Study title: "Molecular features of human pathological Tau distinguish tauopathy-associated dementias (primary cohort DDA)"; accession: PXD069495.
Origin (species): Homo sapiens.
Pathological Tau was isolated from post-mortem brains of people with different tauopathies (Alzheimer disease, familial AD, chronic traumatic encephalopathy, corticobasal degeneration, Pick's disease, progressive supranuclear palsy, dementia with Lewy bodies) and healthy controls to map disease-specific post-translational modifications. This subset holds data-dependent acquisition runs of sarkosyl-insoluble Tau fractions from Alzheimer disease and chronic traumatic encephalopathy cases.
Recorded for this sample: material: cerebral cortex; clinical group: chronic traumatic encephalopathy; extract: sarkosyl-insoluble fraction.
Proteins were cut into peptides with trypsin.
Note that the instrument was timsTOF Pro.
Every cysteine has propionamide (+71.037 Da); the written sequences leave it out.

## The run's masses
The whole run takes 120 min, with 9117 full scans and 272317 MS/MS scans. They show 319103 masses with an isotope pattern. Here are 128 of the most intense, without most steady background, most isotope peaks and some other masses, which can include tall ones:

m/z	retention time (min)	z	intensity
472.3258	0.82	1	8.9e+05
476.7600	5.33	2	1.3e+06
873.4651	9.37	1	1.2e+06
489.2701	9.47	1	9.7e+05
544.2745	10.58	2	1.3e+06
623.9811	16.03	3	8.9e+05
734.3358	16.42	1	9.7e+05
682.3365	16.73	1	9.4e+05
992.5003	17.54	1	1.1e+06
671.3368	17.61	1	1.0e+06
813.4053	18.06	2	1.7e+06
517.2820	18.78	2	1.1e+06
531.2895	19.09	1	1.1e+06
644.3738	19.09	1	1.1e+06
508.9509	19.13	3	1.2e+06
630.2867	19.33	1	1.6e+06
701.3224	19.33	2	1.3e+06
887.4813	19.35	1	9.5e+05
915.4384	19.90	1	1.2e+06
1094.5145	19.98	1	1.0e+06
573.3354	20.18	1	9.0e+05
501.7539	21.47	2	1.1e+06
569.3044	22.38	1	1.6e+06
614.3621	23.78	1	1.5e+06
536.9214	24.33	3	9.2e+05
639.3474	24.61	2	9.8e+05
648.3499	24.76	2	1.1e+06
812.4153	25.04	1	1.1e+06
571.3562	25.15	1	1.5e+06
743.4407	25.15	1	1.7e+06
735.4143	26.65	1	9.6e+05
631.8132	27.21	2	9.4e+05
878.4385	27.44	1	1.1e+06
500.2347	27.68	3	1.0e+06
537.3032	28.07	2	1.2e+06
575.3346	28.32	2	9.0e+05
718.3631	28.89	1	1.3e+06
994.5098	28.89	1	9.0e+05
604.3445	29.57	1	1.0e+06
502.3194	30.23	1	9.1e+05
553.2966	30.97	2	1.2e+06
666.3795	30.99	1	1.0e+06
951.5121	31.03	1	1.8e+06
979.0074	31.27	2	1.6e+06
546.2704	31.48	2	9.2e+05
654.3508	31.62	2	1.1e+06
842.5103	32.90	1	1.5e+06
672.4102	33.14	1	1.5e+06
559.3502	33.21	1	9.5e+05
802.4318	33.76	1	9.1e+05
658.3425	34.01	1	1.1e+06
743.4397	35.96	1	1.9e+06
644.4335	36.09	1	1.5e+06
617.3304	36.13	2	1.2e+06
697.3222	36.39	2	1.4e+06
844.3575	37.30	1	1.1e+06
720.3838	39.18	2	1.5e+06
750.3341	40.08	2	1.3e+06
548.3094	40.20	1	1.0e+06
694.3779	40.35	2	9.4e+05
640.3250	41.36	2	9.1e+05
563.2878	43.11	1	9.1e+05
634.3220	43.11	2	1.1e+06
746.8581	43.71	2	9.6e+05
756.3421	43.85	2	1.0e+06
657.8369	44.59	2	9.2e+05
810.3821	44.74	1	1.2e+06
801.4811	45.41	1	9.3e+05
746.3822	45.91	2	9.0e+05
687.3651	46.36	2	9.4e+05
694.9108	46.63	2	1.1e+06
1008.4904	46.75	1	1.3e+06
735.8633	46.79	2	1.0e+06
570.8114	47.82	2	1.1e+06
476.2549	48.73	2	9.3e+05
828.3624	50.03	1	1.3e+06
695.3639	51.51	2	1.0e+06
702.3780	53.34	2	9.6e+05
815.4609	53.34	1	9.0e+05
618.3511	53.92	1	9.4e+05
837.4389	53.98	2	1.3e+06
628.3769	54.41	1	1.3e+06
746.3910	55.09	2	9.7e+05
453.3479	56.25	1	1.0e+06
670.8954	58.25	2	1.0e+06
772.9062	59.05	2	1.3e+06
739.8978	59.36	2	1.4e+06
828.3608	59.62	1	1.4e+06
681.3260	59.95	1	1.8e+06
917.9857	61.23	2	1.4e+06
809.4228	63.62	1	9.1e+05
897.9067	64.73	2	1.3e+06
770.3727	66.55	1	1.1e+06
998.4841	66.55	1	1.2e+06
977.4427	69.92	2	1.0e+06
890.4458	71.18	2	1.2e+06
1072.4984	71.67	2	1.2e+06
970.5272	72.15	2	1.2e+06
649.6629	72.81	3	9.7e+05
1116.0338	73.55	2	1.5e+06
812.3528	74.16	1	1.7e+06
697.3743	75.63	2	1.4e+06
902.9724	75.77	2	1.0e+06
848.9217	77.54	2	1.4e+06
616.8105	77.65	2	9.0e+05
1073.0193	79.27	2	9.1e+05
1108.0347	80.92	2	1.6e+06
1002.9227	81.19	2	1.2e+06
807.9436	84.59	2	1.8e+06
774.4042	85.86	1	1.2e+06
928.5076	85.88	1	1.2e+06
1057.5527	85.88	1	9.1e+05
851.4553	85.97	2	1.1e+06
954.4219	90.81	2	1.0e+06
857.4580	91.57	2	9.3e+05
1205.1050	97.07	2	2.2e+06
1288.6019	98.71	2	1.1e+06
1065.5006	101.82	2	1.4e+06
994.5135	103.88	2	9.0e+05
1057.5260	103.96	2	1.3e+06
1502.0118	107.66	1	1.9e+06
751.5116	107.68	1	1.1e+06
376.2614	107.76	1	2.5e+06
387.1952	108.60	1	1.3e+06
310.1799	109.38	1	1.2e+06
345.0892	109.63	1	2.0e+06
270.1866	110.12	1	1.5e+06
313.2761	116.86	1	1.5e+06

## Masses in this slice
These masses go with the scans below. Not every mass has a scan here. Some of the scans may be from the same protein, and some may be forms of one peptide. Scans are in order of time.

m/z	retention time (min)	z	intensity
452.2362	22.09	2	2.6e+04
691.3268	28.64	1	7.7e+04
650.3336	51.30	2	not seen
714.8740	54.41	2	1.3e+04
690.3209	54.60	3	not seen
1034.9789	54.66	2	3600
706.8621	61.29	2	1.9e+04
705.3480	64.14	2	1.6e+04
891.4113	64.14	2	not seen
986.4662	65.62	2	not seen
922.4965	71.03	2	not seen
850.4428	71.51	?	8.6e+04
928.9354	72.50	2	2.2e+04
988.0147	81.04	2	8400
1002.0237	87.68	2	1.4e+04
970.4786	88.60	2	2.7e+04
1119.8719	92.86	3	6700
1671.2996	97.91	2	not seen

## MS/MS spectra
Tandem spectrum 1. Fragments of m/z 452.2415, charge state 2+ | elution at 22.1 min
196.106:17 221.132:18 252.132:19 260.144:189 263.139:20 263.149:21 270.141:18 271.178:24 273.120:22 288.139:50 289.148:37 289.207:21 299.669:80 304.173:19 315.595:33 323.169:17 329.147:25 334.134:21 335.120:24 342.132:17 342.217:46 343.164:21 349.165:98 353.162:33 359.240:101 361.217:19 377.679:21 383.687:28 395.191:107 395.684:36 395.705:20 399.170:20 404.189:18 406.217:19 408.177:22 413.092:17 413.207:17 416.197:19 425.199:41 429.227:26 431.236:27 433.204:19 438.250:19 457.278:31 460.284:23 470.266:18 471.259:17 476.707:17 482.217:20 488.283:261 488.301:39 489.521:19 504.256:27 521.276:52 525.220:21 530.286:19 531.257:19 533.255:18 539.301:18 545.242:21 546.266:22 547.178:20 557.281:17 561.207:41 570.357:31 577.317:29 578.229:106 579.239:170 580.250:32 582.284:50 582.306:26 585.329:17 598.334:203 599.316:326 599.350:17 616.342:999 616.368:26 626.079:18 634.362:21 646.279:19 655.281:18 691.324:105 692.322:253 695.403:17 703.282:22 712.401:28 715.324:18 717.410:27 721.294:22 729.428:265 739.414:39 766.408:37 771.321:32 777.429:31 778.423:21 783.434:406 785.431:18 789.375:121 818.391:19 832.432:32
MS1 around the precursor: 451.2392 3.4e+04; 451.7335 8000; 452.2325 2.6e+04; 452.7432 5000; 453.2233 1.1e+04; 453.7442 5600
Rank 1: CIQEALR
Conf.: high
Source protein: Cytoplasmic dynein 1 heavy chain 1 (DYNC1H1, Q14204)
Ion assignments: 260.144 -> a2, 271.178 -> y2-NH3, 288.139 -> b2, 299.669 -> y5-H2O^2+, 329.147 -> internal QEA, 342.217 -> y3-NH3, 359.240 -> y3, 399.170 -> b3-NH3, 416.197 -> b3, 471.259 -> y4-NH3, 488.283 -> y4, 545.242 -> b4, 598.334 -> y5-H2O, 599.316 -> y5-NH3, 616.342 -> y5, 712.401 -> y6-NH3, 729.428 -> y6

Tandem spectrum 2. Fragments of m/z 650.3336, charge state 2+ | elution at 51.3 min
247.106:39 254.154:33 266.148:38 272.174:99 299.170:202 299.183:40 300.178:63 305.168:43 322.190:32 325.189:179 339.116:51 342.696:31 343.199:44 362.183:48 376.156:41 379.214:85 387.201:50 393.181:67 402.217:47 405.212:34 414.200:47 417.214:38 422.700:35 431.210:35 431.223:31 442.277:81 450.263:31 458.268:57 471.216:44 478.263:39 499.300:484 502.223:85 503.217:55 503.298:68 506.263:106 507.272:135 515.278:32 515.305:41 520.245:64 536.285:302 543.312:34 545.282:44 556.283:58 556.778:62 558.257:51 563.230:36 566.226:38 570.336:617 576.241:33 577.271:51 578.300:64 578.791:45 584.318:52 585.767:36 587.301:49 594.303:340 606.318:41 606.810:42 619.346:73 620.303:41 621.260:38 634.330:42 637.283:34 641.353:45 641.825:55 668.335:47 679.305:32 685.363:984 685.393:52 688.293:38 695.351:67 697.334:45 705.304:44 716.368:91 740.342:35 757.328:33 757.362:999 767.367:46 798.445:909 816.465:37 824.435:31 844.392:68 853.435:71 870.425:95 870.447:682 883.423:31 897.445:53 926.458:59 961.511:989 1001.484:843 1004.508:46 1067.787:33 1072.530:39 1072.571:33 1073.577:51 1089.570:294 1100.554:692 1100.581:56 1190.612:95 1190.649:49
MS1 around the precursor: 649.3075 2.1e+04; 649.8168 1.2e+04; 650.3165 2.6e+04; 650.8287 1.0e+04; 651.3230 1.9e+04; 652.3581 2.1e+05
Rank 1: AQVMLYSQGFR
Conf.: very high
Source protein: Cytoplasmic dynein 1 heavy chain 1 (DYNC1H1, Q14204)
Ion assignments: 299.170 -> b3, 322.190 -> y2, 362.183 -> y3-NH3, 379.214 -> y3, 507.272 -> y4, 577.271 -> y5-NH3, 594.303 -> y5, 641.825 -> precursor-NH3^2+, 740.342 -> y6-NH3, 757.362 -> y6, 853.435 -> y7-NH3, 870.447 -> y7, 1001.484 -> y8, 1100.554 -> y9

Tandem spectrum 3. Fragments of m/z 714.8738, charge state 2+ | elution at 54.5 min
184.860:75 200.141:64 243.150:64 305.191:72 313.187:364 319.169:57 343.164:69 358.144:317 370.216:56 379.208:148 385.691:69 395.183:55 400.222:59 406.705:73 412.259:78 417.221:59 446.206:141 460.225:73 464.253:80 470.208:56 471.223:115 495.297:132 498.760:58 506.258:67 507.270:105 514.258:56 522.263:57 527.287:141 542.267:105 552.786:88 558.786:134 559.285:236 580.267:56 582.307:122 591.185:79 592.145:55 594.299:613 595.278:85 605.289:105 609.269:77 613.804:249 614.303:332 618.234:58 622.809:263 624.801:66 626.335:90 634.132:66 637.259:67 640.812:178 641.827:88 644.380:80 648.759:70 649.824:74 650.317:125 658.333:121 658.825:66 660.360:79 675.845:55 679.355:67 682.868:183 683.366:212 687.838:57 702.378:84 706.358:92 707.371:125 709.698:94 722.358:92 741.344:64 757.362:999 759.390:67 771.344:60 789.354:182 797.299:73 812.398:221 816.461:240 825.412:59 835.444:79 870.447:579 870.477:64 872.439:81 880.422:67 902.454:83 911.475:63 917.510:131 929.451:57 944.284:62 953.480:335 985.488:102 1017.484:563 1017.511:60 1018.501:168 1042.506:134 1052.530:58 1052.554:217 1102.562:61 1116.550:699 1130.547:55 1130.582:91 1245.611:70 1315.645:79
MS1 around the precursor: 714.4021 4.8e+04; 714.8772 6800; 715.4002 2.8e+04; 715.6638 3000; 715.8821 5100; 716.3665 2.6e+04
Compared with scan 2, this peptide measures about 129.08 Da heavier. Recurring here: scan 2's y3, y4, y5, y6 and y7.
Rank 1: IAQVM[+15.9949]LYSQGFR
Conf.: very high
Source protein: Cytoplasmic dynein 1 heavy chain 1 (DYNC1H1, Q14204)
Ion assignments: 313.187 -> b3, 379.208 -> y3, 412.259 -> b4, 446.206 -> internal AQVM[+15.9949], 495.297 -> b5-CH4SO, 507.270 -> y4, 542.267 -> b5-NH3, 558.786 -> y9^2+, 559.285 -> b5, 594.299 -> y5, 613.804 -> y10-H2O^2+, 614.303 -> y10-NH3^2+, 622.809 -> y10^2+, 658.333 -> y11^2+, 682.868 -> precursor-CH4SO^2+, 683.366 -> precursor-CH4SO^2+ M+1, 706.358 -> precursor-NH3^2+, 757.362 -> y6, 835.444 -> b7, 870.447 -> y7, 953.480 -> y8-CH4SO, 1017.484 -> y8, 1052.554 -> y9-CH4SO, 1116.550 -> y9, 1315.645 -> y11

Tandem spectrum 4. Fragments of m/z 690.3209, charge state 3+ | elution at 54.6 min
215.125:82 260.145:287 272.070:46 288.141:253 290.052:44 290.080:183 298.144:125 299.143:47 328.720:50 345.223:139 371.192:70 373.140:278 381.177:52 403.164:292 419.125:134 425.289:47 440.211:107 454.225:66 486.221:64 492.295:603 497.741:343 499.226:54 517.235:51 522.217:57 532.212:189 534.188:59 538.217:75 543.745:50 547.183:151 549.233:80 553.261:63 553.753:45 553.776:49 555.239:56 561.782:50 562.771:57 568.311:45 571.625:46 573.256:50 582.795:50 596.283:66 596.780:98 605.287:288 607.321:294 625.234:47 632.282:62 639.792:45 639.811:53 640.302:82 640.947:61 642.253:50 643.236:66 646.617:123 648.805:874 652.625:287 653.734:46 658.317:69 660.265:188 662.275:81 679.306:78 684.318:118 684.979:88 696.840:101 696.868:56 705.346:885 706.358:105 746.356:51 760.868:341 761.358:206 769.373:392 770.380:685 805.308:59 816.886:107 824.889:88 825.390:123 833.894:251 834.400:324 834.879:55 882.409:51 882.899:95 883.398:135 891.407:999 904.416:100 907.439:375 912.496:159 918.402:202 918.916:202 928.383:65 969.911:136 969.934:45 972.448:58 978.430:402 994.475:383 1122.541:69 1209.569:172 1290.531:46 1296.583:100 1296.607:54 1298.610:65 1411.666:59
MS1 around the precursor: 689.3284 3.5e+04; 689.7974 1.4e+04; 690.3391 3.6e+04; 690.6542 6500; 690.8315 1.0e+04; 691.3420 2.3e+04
Rank 1: LCDEQLSSQSHYDFGLR
Conf.: very high
Source protein: Cytoplasmic dynein 1 heavy chain 1 (DYNC1H1, Q14204)
Ion assignments: 260.145 -> a2, 288.141 -> b2, 290.080 -> internal CD, 345.223 -> y3, 371.192 -> internal EQL, 403.164 -> b3, 419.125 -> internal CDE, 454.225 -> y7^2+, 486.221 -> internal DEQL, 492.295 -> y4, 497.741 -> y8^2+, 532.212 -> b4, 547.183 -> internal CDEQ, 553.261 -> y9-NH3^2+, 596.283 -> y10-H2O^2+, 596.780 -> y10-NH3^2+, 605.287 -> y10^2+, 607.321 -> y5, 639.792 -> y11-H2O^2+, 642.253 -> b5-H2O, 643.236 -> b5-NH3, 648.805 -> y11^2+, 652.625 -> y16^3+, 660.265 -> b5, 684.318 -> precursor-H2O^3+, 696.840 -> y12-NH3^2+, 705.346 -> y12^2+, 760.868 -> y13-NH3^2+, 769.373 -> y13^2+, 770.380 -> y6, 824.889 -> y14-H2O^2+, 825.390 -> y14-NH3^2+, 833.894 -> y14^2+, 834.400 -> y14^2+ M+1, 882.409 -> y15-H2O^2+, 882.899 -> y15-NH3^2+, 883.398 -> y15-NH3^2+ M+1, 891.407 -> y15^2+, 907.439 -> y7, 969.911 -> y16-NH3^2+, 978.430 -> y16^2+, 994.475 -> y8, 1122.541 -> y9, 1209.569 -> y10, 1296.607 -> y11

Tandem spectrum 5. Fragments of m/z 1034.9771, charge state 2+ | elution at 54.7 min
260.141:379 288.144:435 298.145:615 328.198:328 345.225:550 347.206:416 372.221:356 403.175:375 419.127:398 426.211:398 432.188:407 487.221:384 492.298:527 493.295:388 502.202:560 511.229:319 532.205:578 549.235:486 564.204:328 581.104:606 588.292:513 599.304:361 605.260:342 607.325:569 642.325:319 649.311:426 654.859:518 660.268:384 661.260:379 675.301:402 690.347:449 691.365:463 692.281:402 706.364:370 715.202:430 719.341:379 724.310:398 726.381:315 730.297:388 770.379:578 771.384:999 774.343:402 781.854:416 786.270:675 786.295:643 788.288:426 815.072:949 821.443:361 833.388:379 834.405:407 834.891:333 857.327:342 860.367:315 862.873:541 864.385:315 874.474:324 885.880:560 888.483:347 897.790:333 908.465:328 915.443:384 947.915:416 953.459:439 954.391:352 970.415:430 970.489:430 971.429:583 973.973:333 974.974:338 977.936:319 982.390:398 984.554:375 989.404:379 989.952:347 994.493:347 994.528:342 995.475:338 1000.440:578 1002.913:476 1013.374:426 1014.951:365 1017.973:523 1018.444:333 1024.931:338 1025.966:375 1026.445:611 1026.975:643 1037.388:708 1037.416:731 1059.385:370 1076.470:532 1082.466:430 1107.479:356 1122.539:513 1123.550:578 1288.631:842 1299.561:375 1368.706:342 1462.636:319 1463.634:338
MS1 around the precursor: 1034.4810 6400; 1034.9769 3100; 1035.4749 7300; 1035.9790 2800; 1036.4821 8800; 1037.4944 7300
Same neutral mass as scan 4, in a different charge state and at about the same time. Recurring here: that scan's b4, b5, y3, y4, y5, y6, y8 and y9.
Rank 1: LCDEQLSSQSHYDFGLR
Conf.: very high
Source protein: Cytoplasmic dynein 1 heavy chain 1 (DYNC1H1, Q14204)
Ion assignments: 260.141 -> a2, 328.198 -> y3-NH3, 345.225 -> y3, 492.298 -> y4, 532.205 -> b4, 607.325 -> y5, 660.268 -> b5, 770.379 -> y6, 860.367 -> b7, 862.873 -> b14^2+, 947.915 -> b16^2+, 994.493 -> y8, 1025.966 -> precursor-H2O^2+, 1026.445 -> precursor-NH3^2+, 1122.539 -> y9, 1123.550 -> y9 M+1, 1299.561 -> b11, 1462.636 -> b12, 1463.634 -> b12 M+1

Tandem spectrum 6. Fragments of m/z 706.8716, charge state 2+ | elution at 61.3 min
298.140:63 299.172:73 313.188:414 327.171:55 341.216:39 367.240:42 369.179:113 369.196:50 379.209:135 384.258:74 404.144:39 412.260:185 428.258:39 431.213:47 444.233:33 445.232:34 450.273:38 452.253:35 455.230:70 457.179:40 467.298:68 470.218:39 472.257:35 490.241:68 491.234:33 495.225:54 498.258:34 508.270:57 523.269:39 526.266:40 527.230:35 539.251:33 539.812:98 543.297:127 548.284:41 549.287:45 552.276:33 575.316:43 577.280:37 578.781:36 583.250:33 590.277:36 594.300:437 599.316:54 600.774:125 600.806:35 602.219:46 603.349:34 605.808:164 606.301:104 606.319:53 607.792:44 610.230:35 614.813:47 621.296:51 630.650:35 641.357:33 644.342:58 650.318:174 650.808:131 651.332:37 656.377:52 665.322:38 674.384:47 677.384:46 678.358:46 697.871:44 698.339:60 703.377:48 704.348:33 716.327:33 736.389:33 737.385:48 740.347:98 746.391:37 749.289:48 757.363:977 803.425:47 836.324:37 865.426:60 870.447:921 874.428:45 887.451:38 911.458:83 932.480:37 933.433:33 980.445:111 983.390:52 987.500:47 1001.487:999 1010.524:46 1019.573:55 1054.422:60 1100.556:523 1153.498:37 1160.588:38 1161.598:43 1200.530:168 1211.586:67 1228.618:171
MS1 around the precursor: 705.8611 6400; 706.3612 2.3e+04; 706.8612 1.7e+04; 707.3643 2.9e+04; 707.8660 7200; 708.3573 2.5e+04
Compared with scan 3, the neutral mass is about 16.00 Da lighter. Shared peaks include scan 3's b3, b4, y3, y5, y6 and y7. Shifted by that mass, divided by the ion's charge: that scan's y8 to 1001.487, y9 to 1100.556, y10^2+ to 614.813.
Rank 1: IAQVMLYSQGFR
Conf.: very high
Source protein: Cytoplasmic dynein 1 heavy chain 1 (DYNC1H1, Q14204)
Ion assignments: 299.172 -> internal AQV, 313.188 -> b3, 379.209 -> y3, 384.258 -> a4, 412.260 -> b4, 472.257 -> internal QVML, 490.241 -> y4-NH3, 495.225 -> internal MLYS, 526.266 -> b5-NH3, 543.297 -> b5, 577.280 -> y5-NH3, 594.300 -> y5, 605.808 -> y10-H2O^2+, 606.301 -> y10-NH3^2+, 614.813 -> y10^2+, 656.377 -> b6, 697.871 -> precursor-H2O^2+, 757.363 -> y6, 870.447 -> y7, 1001.487 -> y8, 1100.556 -> y9, 1211.586 -> y10-NH3, 1228.618 -> y10

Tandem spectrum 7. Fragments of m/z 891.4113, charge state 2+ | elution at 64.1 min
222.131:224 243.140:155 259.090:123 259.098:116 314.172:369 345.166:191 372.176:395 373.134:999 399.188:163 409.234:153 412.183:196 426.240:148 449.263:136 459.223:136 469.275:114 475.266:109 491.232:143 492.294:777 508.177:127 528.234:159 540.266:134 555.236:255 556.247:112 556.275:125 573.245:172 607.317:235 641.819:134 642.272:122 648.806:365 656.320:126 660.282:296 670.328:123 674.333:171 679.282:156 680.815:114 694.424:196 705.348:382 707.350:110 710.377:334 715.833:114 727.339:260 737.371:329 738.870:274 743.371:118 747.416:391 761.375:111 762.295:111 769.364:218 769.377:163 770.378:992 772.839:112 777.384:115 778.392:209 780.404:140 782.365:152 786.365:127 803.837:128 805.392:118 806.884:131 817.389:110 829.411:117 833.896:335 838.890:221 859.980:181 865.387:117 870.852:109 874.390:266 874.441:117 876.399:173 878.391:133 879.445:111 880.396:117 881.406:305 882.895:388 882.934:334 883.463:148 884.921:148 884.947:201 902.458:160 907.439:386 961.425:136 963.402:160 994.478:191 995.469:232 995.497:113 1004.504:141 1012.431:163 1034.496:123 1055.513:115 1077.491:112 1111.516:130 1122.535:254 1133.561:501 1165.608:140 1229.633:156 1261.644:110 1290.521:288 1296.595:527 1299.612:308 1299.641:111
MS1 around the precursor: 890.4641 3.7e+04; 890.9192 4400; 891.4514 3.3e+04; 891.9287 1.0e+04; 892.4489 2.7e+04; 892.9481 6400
Compared with scan 5, the neutral mass is about 287.13 Da lighter. Recurring here: scan 5's y4, y5, y6, y8 and y9. Shifted by that mass: scan 5's b5 to 373.134 (b3 here), b7 to 573.245 (b5 here), b11 to 1012.431 (b9 here).
Rank 1: DEQLSSQSHYDFGLR
Conf.: very high
Source protein: Cytoplasmic dynein 1 heavy chain 1 (DYNC1H1, Q14204)
Ion assignments: 373.134 -> b3, 475.266 -> y4-NH3, 492.294 -> y4, 555.236 -> b5-H2O, 573.245 -> b5, 607.317 -> y5, 642.272 -> b6-H2O, 648.806 -> y11^2+, 660.282 -> b6, 705.348 -> y12^2+, 769.377 -> y13^2+, 770.378 -> y6, 833.896 -> y14^2+, 882.895 -> precursor-NH3^2+, 907.439 -> y7, 994.478 -> y8, 1012.431 -> b9, 1122.535 -> y9, 1290.521 -> b11, 1296.595 -> y11

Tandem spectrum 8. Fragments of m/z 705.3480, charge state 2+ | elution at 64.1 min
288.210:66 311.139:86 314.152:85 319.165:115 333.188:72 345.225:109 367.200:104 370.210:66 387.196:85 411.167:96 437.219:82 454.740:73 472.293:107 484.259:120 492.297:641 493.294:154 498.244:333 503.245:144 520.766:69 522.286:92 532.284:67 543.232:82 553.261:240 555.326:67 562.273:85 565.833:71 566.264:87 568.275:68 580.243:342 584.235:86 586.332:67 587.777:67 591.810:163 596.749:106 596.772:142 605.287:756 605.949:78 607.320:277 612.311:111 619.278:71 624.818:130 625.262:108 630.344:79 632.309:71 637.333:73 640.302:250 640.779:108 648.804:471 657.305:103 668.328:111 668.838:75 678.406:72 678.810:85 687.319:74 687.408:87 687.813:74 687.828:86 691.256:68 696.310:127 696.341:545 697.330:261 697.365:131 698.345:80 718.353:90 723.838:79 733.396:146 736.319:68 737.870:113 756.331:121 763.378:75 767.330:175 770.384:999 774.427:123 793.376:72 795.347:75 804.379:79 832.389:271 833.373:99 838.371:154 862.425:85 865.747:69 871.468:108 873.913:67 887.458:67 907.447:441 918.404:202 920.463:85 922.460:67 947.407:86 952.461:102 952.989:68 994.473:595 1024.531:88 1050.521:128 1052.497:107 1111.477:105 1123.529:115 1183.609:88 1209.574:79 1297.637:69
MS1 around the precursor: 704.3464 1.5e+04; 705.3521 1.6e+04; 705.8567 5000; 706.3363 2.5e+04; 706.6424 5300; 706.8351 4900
Against scan 7, this peptide measures about 372.13 Da lighter. Recurring here: scan 7's y4, y5, y6, y7, y8 and y11^2+. Moved by the same mass: scan 7's b9 to 640.302 (b6 here), b11 to 918.404 (b8 here).
Rank 1: LSSQSHYDFGLR
Conf.: very high
Source protein: Cytoplasmic dynein 1 heavy chain 1 (DYNC1H1, Q14204)
Ion assignments: 345.225 -> y3, 492.297 -> y4, 503.245 -> b5, 553.261 -> y9-NH3^2+, 596.772 -> y10-NH3^2+, 605.287 -> y10^2+, 607.320 -> y5, 612.311 -> a6, 640.302 -> b6, 648.804 -> y11^2+, 696.341 -> precursor-H2O^2+, 770.384 -> y6, 907.447 -> y7, 918.404 -> b8, 994.473 -> y8, 1209.574 -> y10

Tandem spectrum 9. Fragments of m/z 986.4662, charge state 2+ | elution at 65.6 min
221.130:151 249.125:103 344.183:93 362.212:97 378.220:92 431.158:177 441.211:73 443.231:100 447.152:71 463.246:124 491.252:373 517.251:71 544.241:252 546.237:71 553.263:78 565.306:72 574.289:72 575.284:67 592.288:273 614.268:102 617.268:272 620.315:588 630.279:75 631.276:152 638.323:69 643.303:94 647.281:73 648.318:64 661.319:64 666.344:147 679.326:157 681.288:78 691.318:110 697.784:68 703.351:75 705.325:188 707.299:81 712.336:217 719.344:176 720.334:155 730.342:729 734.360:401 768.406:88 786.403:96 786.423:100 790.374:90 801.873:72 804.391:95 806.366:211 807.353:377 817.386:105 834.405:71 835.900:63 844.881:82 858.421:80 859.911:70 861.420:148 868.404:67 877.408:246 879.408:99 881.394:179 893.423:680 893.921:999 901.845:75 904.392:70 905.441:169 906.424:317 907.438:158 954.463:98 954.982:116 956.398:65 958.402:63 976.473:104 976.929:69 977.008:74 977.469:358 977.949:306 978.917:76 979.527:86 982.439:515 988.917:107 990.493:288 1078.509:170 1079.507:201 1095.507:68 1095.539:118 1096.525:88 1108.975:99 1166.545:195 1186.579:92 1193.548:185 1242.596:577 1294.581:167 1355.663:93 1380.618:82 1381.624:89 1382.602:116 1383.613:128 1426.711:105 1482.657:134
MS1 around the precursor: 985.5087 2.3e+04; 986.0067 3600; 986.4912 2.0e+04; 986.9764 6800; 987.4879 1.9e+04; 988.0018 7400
Rank 1: VSPDM[+15.9949]AIFITM[+15.9949]NPGYAGR
Conf.: moderate
Source protein: Cytoplasmic dynein 1 heavy chain 1 (DYNC1H1, Q14204), if the peptide is right
Ion assignments: 431.158 -> internal PDM[+15.9949]A, 447.152 -> internal SPDM[+15.9949], 544.241 -> internal PDM[+15.9949]AI, 553.263 -> b6-CH4SO, 617.268 -> b6, 620.315 -> y6, 666.344 -> b7-CH4SO, 712.336 -> b7-H2O, 730.342 -> b7, 734.360 -> y7, 835.900 -> y15-H2O^2+, 844.881 -> y15^2+, 861.420 -> y16-CH4SO^2+, 877.408 -> b8, 881.394 -> y8, 893.423 -> y16^2+, 893.921 -> y16^2+ M+1, 954.463 -> precursor-CH4SO^2+, 977.469 -> precursor-H2O^2+, 977.949 -> precursor-NH3^2+, 982.439 -> y9, 990.493 -> b9, 1078.509 -> y10-NH3, 1079.507 -> y10-NH3 M+1, 1095.539 -> y10, 1242.596 -> y11, 1355.663 -> y12, 1426.711 -> y13

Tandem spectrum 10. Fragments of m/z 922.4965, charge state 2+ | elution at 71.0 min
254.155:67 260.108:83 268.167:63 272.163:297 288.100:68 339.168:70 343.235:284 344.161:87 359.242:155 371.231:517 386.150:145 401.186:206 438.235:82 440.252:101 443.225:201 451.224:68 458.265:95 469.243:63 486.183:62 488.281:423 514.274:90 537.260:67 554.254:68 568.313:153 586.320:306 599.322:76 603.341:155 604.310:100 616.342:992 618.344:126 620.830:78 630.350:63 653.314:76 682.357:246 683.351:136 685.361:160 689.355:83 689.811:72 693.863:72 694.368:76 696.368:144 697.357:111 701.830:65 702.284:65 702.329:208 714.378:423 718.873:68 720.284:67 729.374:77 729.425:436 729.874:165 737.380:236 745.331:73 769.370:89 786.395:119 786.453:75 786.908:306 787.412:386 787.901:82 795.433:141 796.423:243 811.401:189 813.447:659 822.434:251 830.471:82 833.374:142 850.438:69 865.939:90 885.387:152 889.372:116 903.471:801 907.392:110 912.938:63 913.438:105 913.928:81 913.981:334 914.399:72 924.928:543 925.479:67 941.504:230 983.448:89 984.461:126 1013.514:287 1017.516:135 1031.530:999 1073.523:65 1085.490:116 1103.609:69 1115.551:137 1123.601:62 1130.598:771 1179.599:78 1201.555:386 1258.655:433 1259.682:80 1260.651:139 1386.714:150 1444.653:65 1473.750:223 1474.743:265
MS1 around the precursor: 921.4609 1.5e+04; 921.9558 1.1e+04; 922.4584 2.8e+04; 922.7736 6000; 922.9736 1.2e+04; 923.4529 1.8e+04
Against scan 1, the neutral mass is about 940.51 Da heavier. The peaks in common include that scan's y3, y4, y5 and y6.
Rank 1: LSAVSQQVQCIQEALR
Conf.: very high
Source protein: Cytoplasmic dynein 1 heavy chain 1 (DYNC1H1, Q14204)
Ion assignments: 272.163 -> b3, 343.235 -> a4, 359.242 -> y3, 371.231 -> b4, 440.252 -> b5-H2O, 443.225 -> internal VSQQ, 458.265 -> b5, 488.281 -> y4, 568.313 -> b6-H2O, 586.320 -> b6, 599.322 -> y5-NH3, 616.342 -> y5, 620.830 -> y10-H2O^2+, 693.863 -> y11^2+, 694.368 -> y11^2+ M+1, 696.368 -> b7-H2O, 697.357 -> b7-NH3, 714.378 -> b7, 729.425 -> y6, 737.380 -> y12^2+, 786.908 -> y13^2+, 787.412 -> y13^2+ M+1, 795.433 -> b8-H2O, 796.423 -> b8-NH3, 813.447 -> b8, 822.434 -> y14^2+, 865.939 -> y15^2+, 903.471 -> y7, 913.981 -> precursor-NH3^2+, 941.504 -> b9, 1013.514 -> y8-H2O, 1031.530 -> y8, 1115.551 -> b10, 1130.598 -> y9, 1258.655 -> y10, 1386.714 -> y11, 1473.750 -> y12, 1474.743 -> y12 M+1

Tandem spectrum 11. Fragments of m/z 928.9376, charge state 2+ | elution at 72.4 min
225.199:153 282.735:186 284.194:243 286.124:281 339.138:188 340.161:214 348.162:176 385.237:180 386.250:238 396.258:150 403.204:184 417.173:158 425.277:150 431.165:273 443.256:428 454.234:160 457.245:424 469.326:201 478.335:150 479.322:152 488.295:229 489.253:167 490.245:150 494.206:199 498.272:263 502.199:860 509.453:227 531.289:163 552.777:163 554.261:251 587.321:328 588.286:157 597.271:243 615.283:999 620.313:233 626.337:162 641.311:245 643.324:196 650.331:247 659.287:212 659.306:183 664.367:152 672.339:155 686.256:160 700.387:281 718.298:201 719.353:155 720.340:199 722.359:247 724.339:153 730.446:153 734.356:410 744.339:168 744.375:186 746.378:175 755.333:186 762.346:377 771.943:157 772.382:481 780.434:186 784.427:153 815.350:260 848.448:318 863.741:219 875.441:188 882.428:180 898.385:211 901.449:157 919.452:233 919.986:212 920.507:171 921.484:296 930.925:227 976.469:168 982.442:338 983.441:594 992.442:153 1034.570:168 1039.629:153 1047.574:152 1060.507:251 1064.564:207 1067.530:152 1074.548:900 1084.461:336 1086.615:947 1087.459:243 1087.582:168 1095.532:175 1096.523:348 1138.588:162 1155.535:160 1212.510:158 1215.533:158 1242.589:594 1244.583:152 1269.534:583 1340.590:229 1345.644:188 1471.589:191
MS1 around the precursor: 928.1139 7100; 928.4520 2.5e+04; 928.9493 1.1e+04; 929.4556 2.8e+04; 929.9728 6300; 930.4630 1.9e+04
Rank 1: SPDMAIFITM[+15.9949]NPGYAGR
Conf.: very high
Source protein: Cytoplasmic dynein 1 heavy chain 1 (DYNC1H1, Q14204)
Ion assignments: 431.165 -> b4, 502.199 -> b5, 597.271 -> b6-H2O, 615.283 -> b6, 620.313 -> y6, 734.356 -> y7, 744.339 -> b7-H2O, 762.346 -> b7, 875.441 -> b8, 976.469 -> b9, 982.442 -> y9, 1095.532 -> y10, 1242.589 -> y11

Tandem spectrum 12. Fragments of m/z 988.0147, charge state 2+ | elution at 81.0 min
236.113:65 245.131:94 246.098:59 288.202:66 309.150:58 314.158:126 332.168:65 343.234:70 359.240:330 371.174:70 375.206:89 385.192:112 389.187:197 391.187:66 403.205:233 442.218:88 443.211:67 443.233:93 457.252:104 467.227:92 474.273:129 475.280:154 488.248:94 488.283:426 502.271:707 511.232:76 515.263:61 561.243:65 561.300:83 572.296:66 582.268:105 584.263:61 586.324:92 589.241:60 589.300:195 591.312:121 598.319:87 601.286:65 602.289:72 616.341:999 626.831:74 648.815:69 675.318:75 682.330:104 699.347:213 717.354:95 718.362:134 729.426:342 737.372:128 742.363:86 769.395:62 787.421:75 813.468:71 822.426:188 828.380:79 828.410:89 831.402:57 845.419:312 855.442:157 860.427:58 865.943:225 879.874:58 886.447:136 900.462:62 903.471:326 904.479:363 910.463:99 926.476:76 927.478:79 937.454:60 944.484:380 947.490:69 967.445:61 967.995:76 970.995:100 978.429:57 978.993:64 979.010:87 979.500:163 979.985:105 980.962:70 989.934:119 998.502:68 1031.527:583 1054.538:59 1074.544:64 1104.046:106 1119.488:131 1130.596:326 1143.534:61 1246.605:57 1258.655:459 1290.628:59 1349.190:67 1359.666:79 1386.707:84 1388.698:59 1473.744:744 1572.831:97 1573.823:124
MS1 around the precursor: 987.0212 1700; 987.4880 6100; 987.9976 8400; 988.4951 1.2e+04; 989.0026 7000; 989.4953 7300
Compared with scan 10, this peptide measures about 131.04 Da heavier. Recurring here: that scan's y8, y9, y10, y11, y12, y12^2+, y14^2+ and y15^2+. Shifted by that mass: that scan's b3 to 403.205 (b4 here), b4 to 502.271 (b5 here), b5 to 589.300 (b6 here), b6 to 717.354 (b7 here), b7 to 845.419 (b8 here).
Rank 1: MLSAVSQQVQCIQEALR
Conf.: very high
Source protein: Cytoplasmic dynein 1 heavy chain 1 (DYNC1H1, Q14204)
Ion assignments: 245.131 -> b2, 288.202 -> y2, 314.158 -> b3-H2O, 332.168 -> b3, 359.240 -> y3, 375.206 -> a4, 385.192 -> b4-H2O, 403.205 -> b4, 474.273 -> a5, 488.283 -> y4, 502.271 -> b5, 515.263 -> internal VQCI, 589.300 -> b6, 598.319 -> y5-H2O, 616.341 -> y5, 699.347 -> b7-H2O, 717.354 -> b7, 729.426 -> y6, 737.372 -> y12^2+, 822.426 -> y14^2+, 828.380 -> b8-NH3, 845.419 -> b8, 865.943 -> y15^2+, 886.447 -> y7-NH3, 903.471 -> y7, 904.479 -> y7 M+1, 926.476 -> b9-H2O, 927.478 -> b9-H2O M+1, 944.484 -> b9, 979.010 -> precursor-H2O^2+, 979.500 -> precursor-NH3^2+, 1031.527 -> y8, 1054.538 -> b10-H2O, 1130.596 -> y9, 1246.605 -> b11, 1258.655 -> y10, 1359.666 -> b12, 1386.707 -> y11, 1473.744 -> y12, 1572.831 -> y13, 1573.823 -> y13 M+1

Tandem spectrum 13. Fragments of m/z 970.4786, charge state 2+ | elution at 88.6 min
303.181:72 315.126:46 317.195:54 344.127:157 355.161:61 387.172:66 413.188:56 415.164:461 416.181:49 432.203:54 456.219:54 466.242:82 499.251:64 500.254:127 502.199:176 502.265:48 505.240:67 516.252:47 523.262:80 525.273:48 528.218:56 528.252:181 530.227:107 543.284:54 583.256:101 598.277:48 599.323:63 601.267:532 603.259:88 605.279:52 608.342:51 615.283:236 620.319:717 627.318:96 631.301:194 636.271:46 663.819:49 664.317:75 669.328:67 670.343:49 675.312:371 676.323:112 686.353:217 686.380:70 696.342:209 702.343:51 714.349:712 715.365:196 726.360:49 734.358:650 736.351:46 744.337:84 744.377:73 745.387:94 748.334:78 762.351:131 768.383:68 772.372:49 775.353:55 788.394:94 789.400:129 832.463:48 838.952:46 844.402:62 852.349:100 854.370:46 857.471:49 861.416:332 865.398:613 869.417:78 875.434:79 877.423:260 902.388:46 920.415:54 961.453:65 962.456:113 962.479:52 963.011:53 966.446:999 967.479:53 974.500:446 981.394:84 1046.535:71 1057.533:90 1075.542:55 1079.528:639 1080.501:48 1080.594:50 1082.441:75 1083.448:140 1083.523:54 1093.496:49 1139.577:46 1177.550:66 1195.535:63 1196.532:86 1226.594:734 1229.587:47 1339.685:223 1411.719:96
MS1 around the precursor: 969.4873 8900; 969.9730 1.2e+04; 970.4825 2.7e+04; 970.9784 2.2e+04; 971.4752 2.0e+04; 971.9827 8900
Rank 1: VSPDMAIFITMNPGYAGR
Conf.: very high
Source protein: Cytoplasmic dynein 1 heavy chain 1 (DYNC1H1, Q14204)
Ion assignments: 303.181 -> y3, 344.127 -> internal PDM, 415.164 -> internal PDMA, 466.242 -> y4, 523.262 -> y5, 528.252 -> internal PDMAI, 530.227 -> b5, 583.256 -> b6-H2O, 601.267 -> b6, 620.319 -> y6, 670.343 -> y12^2+, 686.353 -> a7, 696.342 -> b7-H2O, 714.349 -> b7, 734.358 -> y7, 861.416 -> b8, 865.398 -> y8, 877.423 -> y16^2+, 966.446 -> y9, 974.500 -> b9, 1057.533 -> b10-H2O, 1075.542 -> b10, 1079.528 -> y10, 1226.594 -> y11, 1339.685 -> y12
Looks chimeric with: SSLLDDLLTESEDM[+15.9949]AQR (2+, m/z 969.96): 744.377 -> b7, 852.349 -> y7, 981.394 -> y8, 1082.441 -> y9

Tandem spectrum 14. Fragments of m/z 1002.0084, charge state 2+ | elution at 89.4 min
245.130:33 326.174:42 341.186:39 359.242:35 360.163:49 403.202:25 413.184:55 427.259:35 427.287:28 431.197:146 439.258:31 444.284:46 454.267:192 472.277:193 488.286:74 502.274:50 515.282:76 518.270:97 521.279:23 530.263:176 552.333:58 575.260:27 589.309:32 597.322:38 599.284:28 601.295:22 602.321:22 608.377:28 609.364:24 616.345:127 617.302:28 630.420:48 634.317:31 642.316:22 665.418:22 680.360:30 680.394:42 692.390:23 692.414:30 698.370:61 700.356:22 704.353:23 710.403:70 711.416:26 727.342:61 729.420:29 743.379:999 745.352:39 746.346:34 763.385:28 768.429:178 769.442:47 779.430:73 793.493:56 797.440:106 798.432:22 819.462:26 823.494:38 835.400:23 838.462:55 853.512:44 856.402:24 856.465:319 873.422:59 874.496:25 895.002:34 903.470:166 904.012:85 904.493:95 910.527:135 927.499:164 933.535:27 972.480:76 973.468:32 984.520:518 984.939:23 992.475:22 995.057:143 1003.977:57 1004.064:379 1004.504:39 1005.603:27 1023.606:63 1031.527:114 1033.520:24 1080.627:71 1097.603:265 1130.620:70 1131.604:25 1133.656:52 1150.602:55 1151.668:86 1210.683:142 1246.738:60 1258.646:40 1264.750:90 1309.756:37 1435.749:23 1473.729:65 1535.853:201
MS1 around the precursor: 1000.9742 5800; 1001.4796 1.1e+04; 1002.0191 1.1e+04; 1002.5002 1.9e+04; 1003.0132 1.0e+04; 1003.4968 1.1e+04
Against scan 12, the neutral mass is about 27.99 Da heavier. Recurring here: that scan's y4, y5, y6, y7, y8, y9, y10 and y12. Moved by the same mass: scan 12's b3 to 360.163, b4 to 431.197, b5 to 530.263, b6 to 617.302, b7 to 745.352.
Rank 1: [+27.9949]-MLSAVSQQVQCIQEALR
Conf.: moderate
Competing matches: MLS[+27.9949]AVSQQVQCIQEALR - very low
The site of the modification is ambiguous.
Source protein: Cytoplasmic dynein 1 heavy chain 1 (DYNC1H1, Q14204)
Ion assignments, assuming the first: 245.130 -> a2, 359.242 -> y3, 360.163 -> b3, 403.202 -> a4, 413.184 -> b4-H2O, 431.197 -> b4, 488.286 -> y4, 530.263 -> b5, 599.284 -> b6-H2O, 616.345 -> y5, 617.302 -> b6, 711.416 -> y6-H2O, 727.342 -> b7-H2O, 729.420 -> y6, 745.352 -> b7, 856.402 -> b8-NH3, 873.422 -> b8, 903.470 -> y7, 972.480 -> b9, 1031.527 -> y8, 1130.620 -> y9, 1258.646 -> y10, 1473.729 -> y12

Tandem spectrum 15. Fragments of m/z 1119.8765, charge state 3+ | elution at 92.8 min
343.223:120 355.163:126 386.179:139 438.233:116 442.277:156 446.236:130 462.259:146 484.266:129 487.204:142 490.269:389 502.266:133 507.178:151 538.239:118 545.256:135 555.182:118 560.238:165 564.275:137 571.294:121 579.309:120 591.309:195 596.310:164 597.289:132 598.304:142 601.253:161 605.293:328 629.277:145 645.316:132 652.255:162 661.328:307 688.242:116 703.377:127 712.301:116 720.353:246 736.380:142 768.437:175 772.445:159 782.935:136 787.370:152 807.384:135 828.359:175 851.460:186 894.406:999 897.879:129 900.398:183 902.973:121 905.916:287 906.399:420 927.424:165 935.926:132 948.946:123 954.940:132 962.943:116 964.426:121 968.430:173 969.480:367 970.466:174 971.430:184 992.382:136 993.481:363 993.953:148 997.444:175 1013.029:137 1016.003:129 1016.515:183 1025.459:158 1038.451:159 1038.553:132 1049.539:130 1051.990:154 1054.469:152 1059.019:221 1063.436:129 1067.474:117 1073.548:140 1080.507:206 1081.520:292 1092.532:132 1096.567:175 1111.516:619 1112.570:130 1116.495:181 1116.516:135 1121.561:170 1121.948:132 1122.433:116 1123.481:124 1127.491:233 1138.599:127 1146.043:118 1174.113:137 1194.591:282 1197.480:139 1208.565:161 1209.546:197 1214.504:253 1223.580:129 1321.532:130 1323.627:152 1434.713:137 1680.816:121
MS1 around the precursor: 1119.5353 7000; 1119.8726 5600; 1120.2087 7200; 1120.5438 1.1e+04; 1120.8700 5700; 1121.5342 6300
Rank 1: GEAVDEGEIAENLPEQEILIQSVCETM[+15.9949]VPK
Conf.: very high
Source protein: Cytoplasmic dynein 1 heavy chain 1 (DYNC1H1, Q14204)
Ion assignments: 355.163 -> internal PEQ, 490.269 -> y4, 591.309 -> y5, 597.289 -> internal PEQEI, 601.253 -> b6, 661.328 -> y11^2+, 720.353 -> y6, 894.406 -> y7, 900.398 -> b9, 902.973 -> y15^2+, 971.430 -> b10, 993.481 -> y8, 1016.003 -> y17^2+, 1080.507 -> y9, 1197.480 -> b12-NH3, 1208.565 -> y10, 1214.504 -> b12, 1434.713 -> y12

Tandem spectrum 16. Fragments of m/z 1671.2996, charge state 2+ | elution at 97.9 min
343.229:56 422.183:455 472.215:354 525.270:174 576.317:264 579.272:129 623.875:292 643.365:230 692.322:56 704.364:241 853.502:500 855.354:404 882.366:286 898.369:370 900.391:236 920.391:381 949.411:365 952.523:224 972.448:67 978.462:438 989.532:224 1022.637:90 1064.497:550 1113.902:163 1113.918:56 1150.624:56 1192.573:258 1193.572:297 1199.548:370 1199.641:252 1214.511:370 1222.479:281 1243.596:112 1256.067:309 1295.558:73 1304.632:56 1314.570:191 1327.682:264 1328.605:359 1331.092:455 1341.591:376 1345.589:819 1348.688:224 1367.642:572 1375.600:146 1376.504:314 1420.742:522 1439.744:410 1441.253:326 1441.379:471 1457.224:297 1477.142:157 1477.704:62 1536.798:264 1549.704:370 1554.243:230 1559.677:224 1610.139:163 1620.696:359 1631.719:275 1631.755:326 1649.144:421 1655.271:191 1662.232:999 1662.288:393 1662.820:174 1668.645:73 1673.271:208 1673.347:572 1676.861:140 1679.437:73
Against scan 15, this peptide measures about 16.02 Da lighter. Shared peaks include that scan's b9 and b12. Moved by the same mass: that scan's y9 to 1064.497.
Rank 1: GEAVDEGEIAENLPEQEILIQSVCETMVPK
Conf.: low
Source protein: Cytoplasmic dynein 1 heavy chain 1 (DYNC1H1, Q14204), if the peptide is right
Ion assignments: 343.229 -> y3, 704.364 -> y6, 900.391 -> b9, 1064.497 -> y9, 1192.573 -> y10, 1193.572 -> y10 M+1, 1214.511 -> b12, 1662.288 -> precursor-H2O^2+, 1662.820 -> precursor-NH3^2+

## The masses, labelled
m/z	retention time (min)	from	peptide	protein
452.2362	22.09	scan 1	CIQEALR	DYNC1H1
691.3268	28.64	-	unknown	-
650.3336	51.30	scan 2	AQVMLYSQGFR	DYNC1H1
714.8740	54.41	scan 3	IAQVM[+15.9949]LYSQGFR	DYNC1H1
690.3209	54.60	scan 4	LCDEQLSSQSHYDFGLR	DYNC1H1
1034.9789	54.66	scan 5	LCDEQLSSQSHYDFGLR	DYNC1H1
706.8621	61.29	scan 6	IAQVMLYSQGFR	DYNC1H1
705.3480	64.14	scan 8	LSSQSHYDFGLR	DYNC1H1
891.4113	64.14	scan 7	DEQLSSQSHYDFGLR	DYNC1H1
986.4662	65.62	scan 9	VSPDM[+15.9949]AIFITM[+15.9949]NPGYAGR (uncertain)	DYNC1H1, if the peptide is right
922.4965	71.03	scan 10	LSAVSQQVQCIQEALR	DYNC1H1
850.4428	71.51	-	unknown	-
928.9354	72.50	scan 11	SPDMAIFITM[+15.9949]NPGYAGR	DYNC1H1
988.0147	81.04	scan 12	MLSAVSQQVQCIQEALR	DYNC1H1
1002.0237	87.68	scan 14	[+27.9949]-MLSAVSQQVQCIQEALR (site uncertain)	DYNC1H1
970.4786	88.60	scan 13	VSPDMAIFITMNPGYAGR	DYNC1H1
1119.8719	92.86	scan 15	GEAVDEGEIAENLPEQEILIQSVCETM[+15.9949]VPK	DYNC1H1
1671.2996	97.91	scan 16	GEAVDEGEIAENLPEQEILIQSVCETMVPK (uncertain)	DYNC1H1, if the peptide is right

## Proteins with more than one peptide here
- Scans 1, 2, 3, 4, 5, 6, 7, 8, 10, 11, 12, 13, 14 and 15: 11 peptides of Cytoplasmic dynein 1 heavy chain 1 (DYNC1H1, Q14204). These scans cover residues 1967-1983, 2008-2025, 2049-2060, 2075-2091 and 2119-2148 of its 4646 residues. Scans 9 and 16 may belong here too.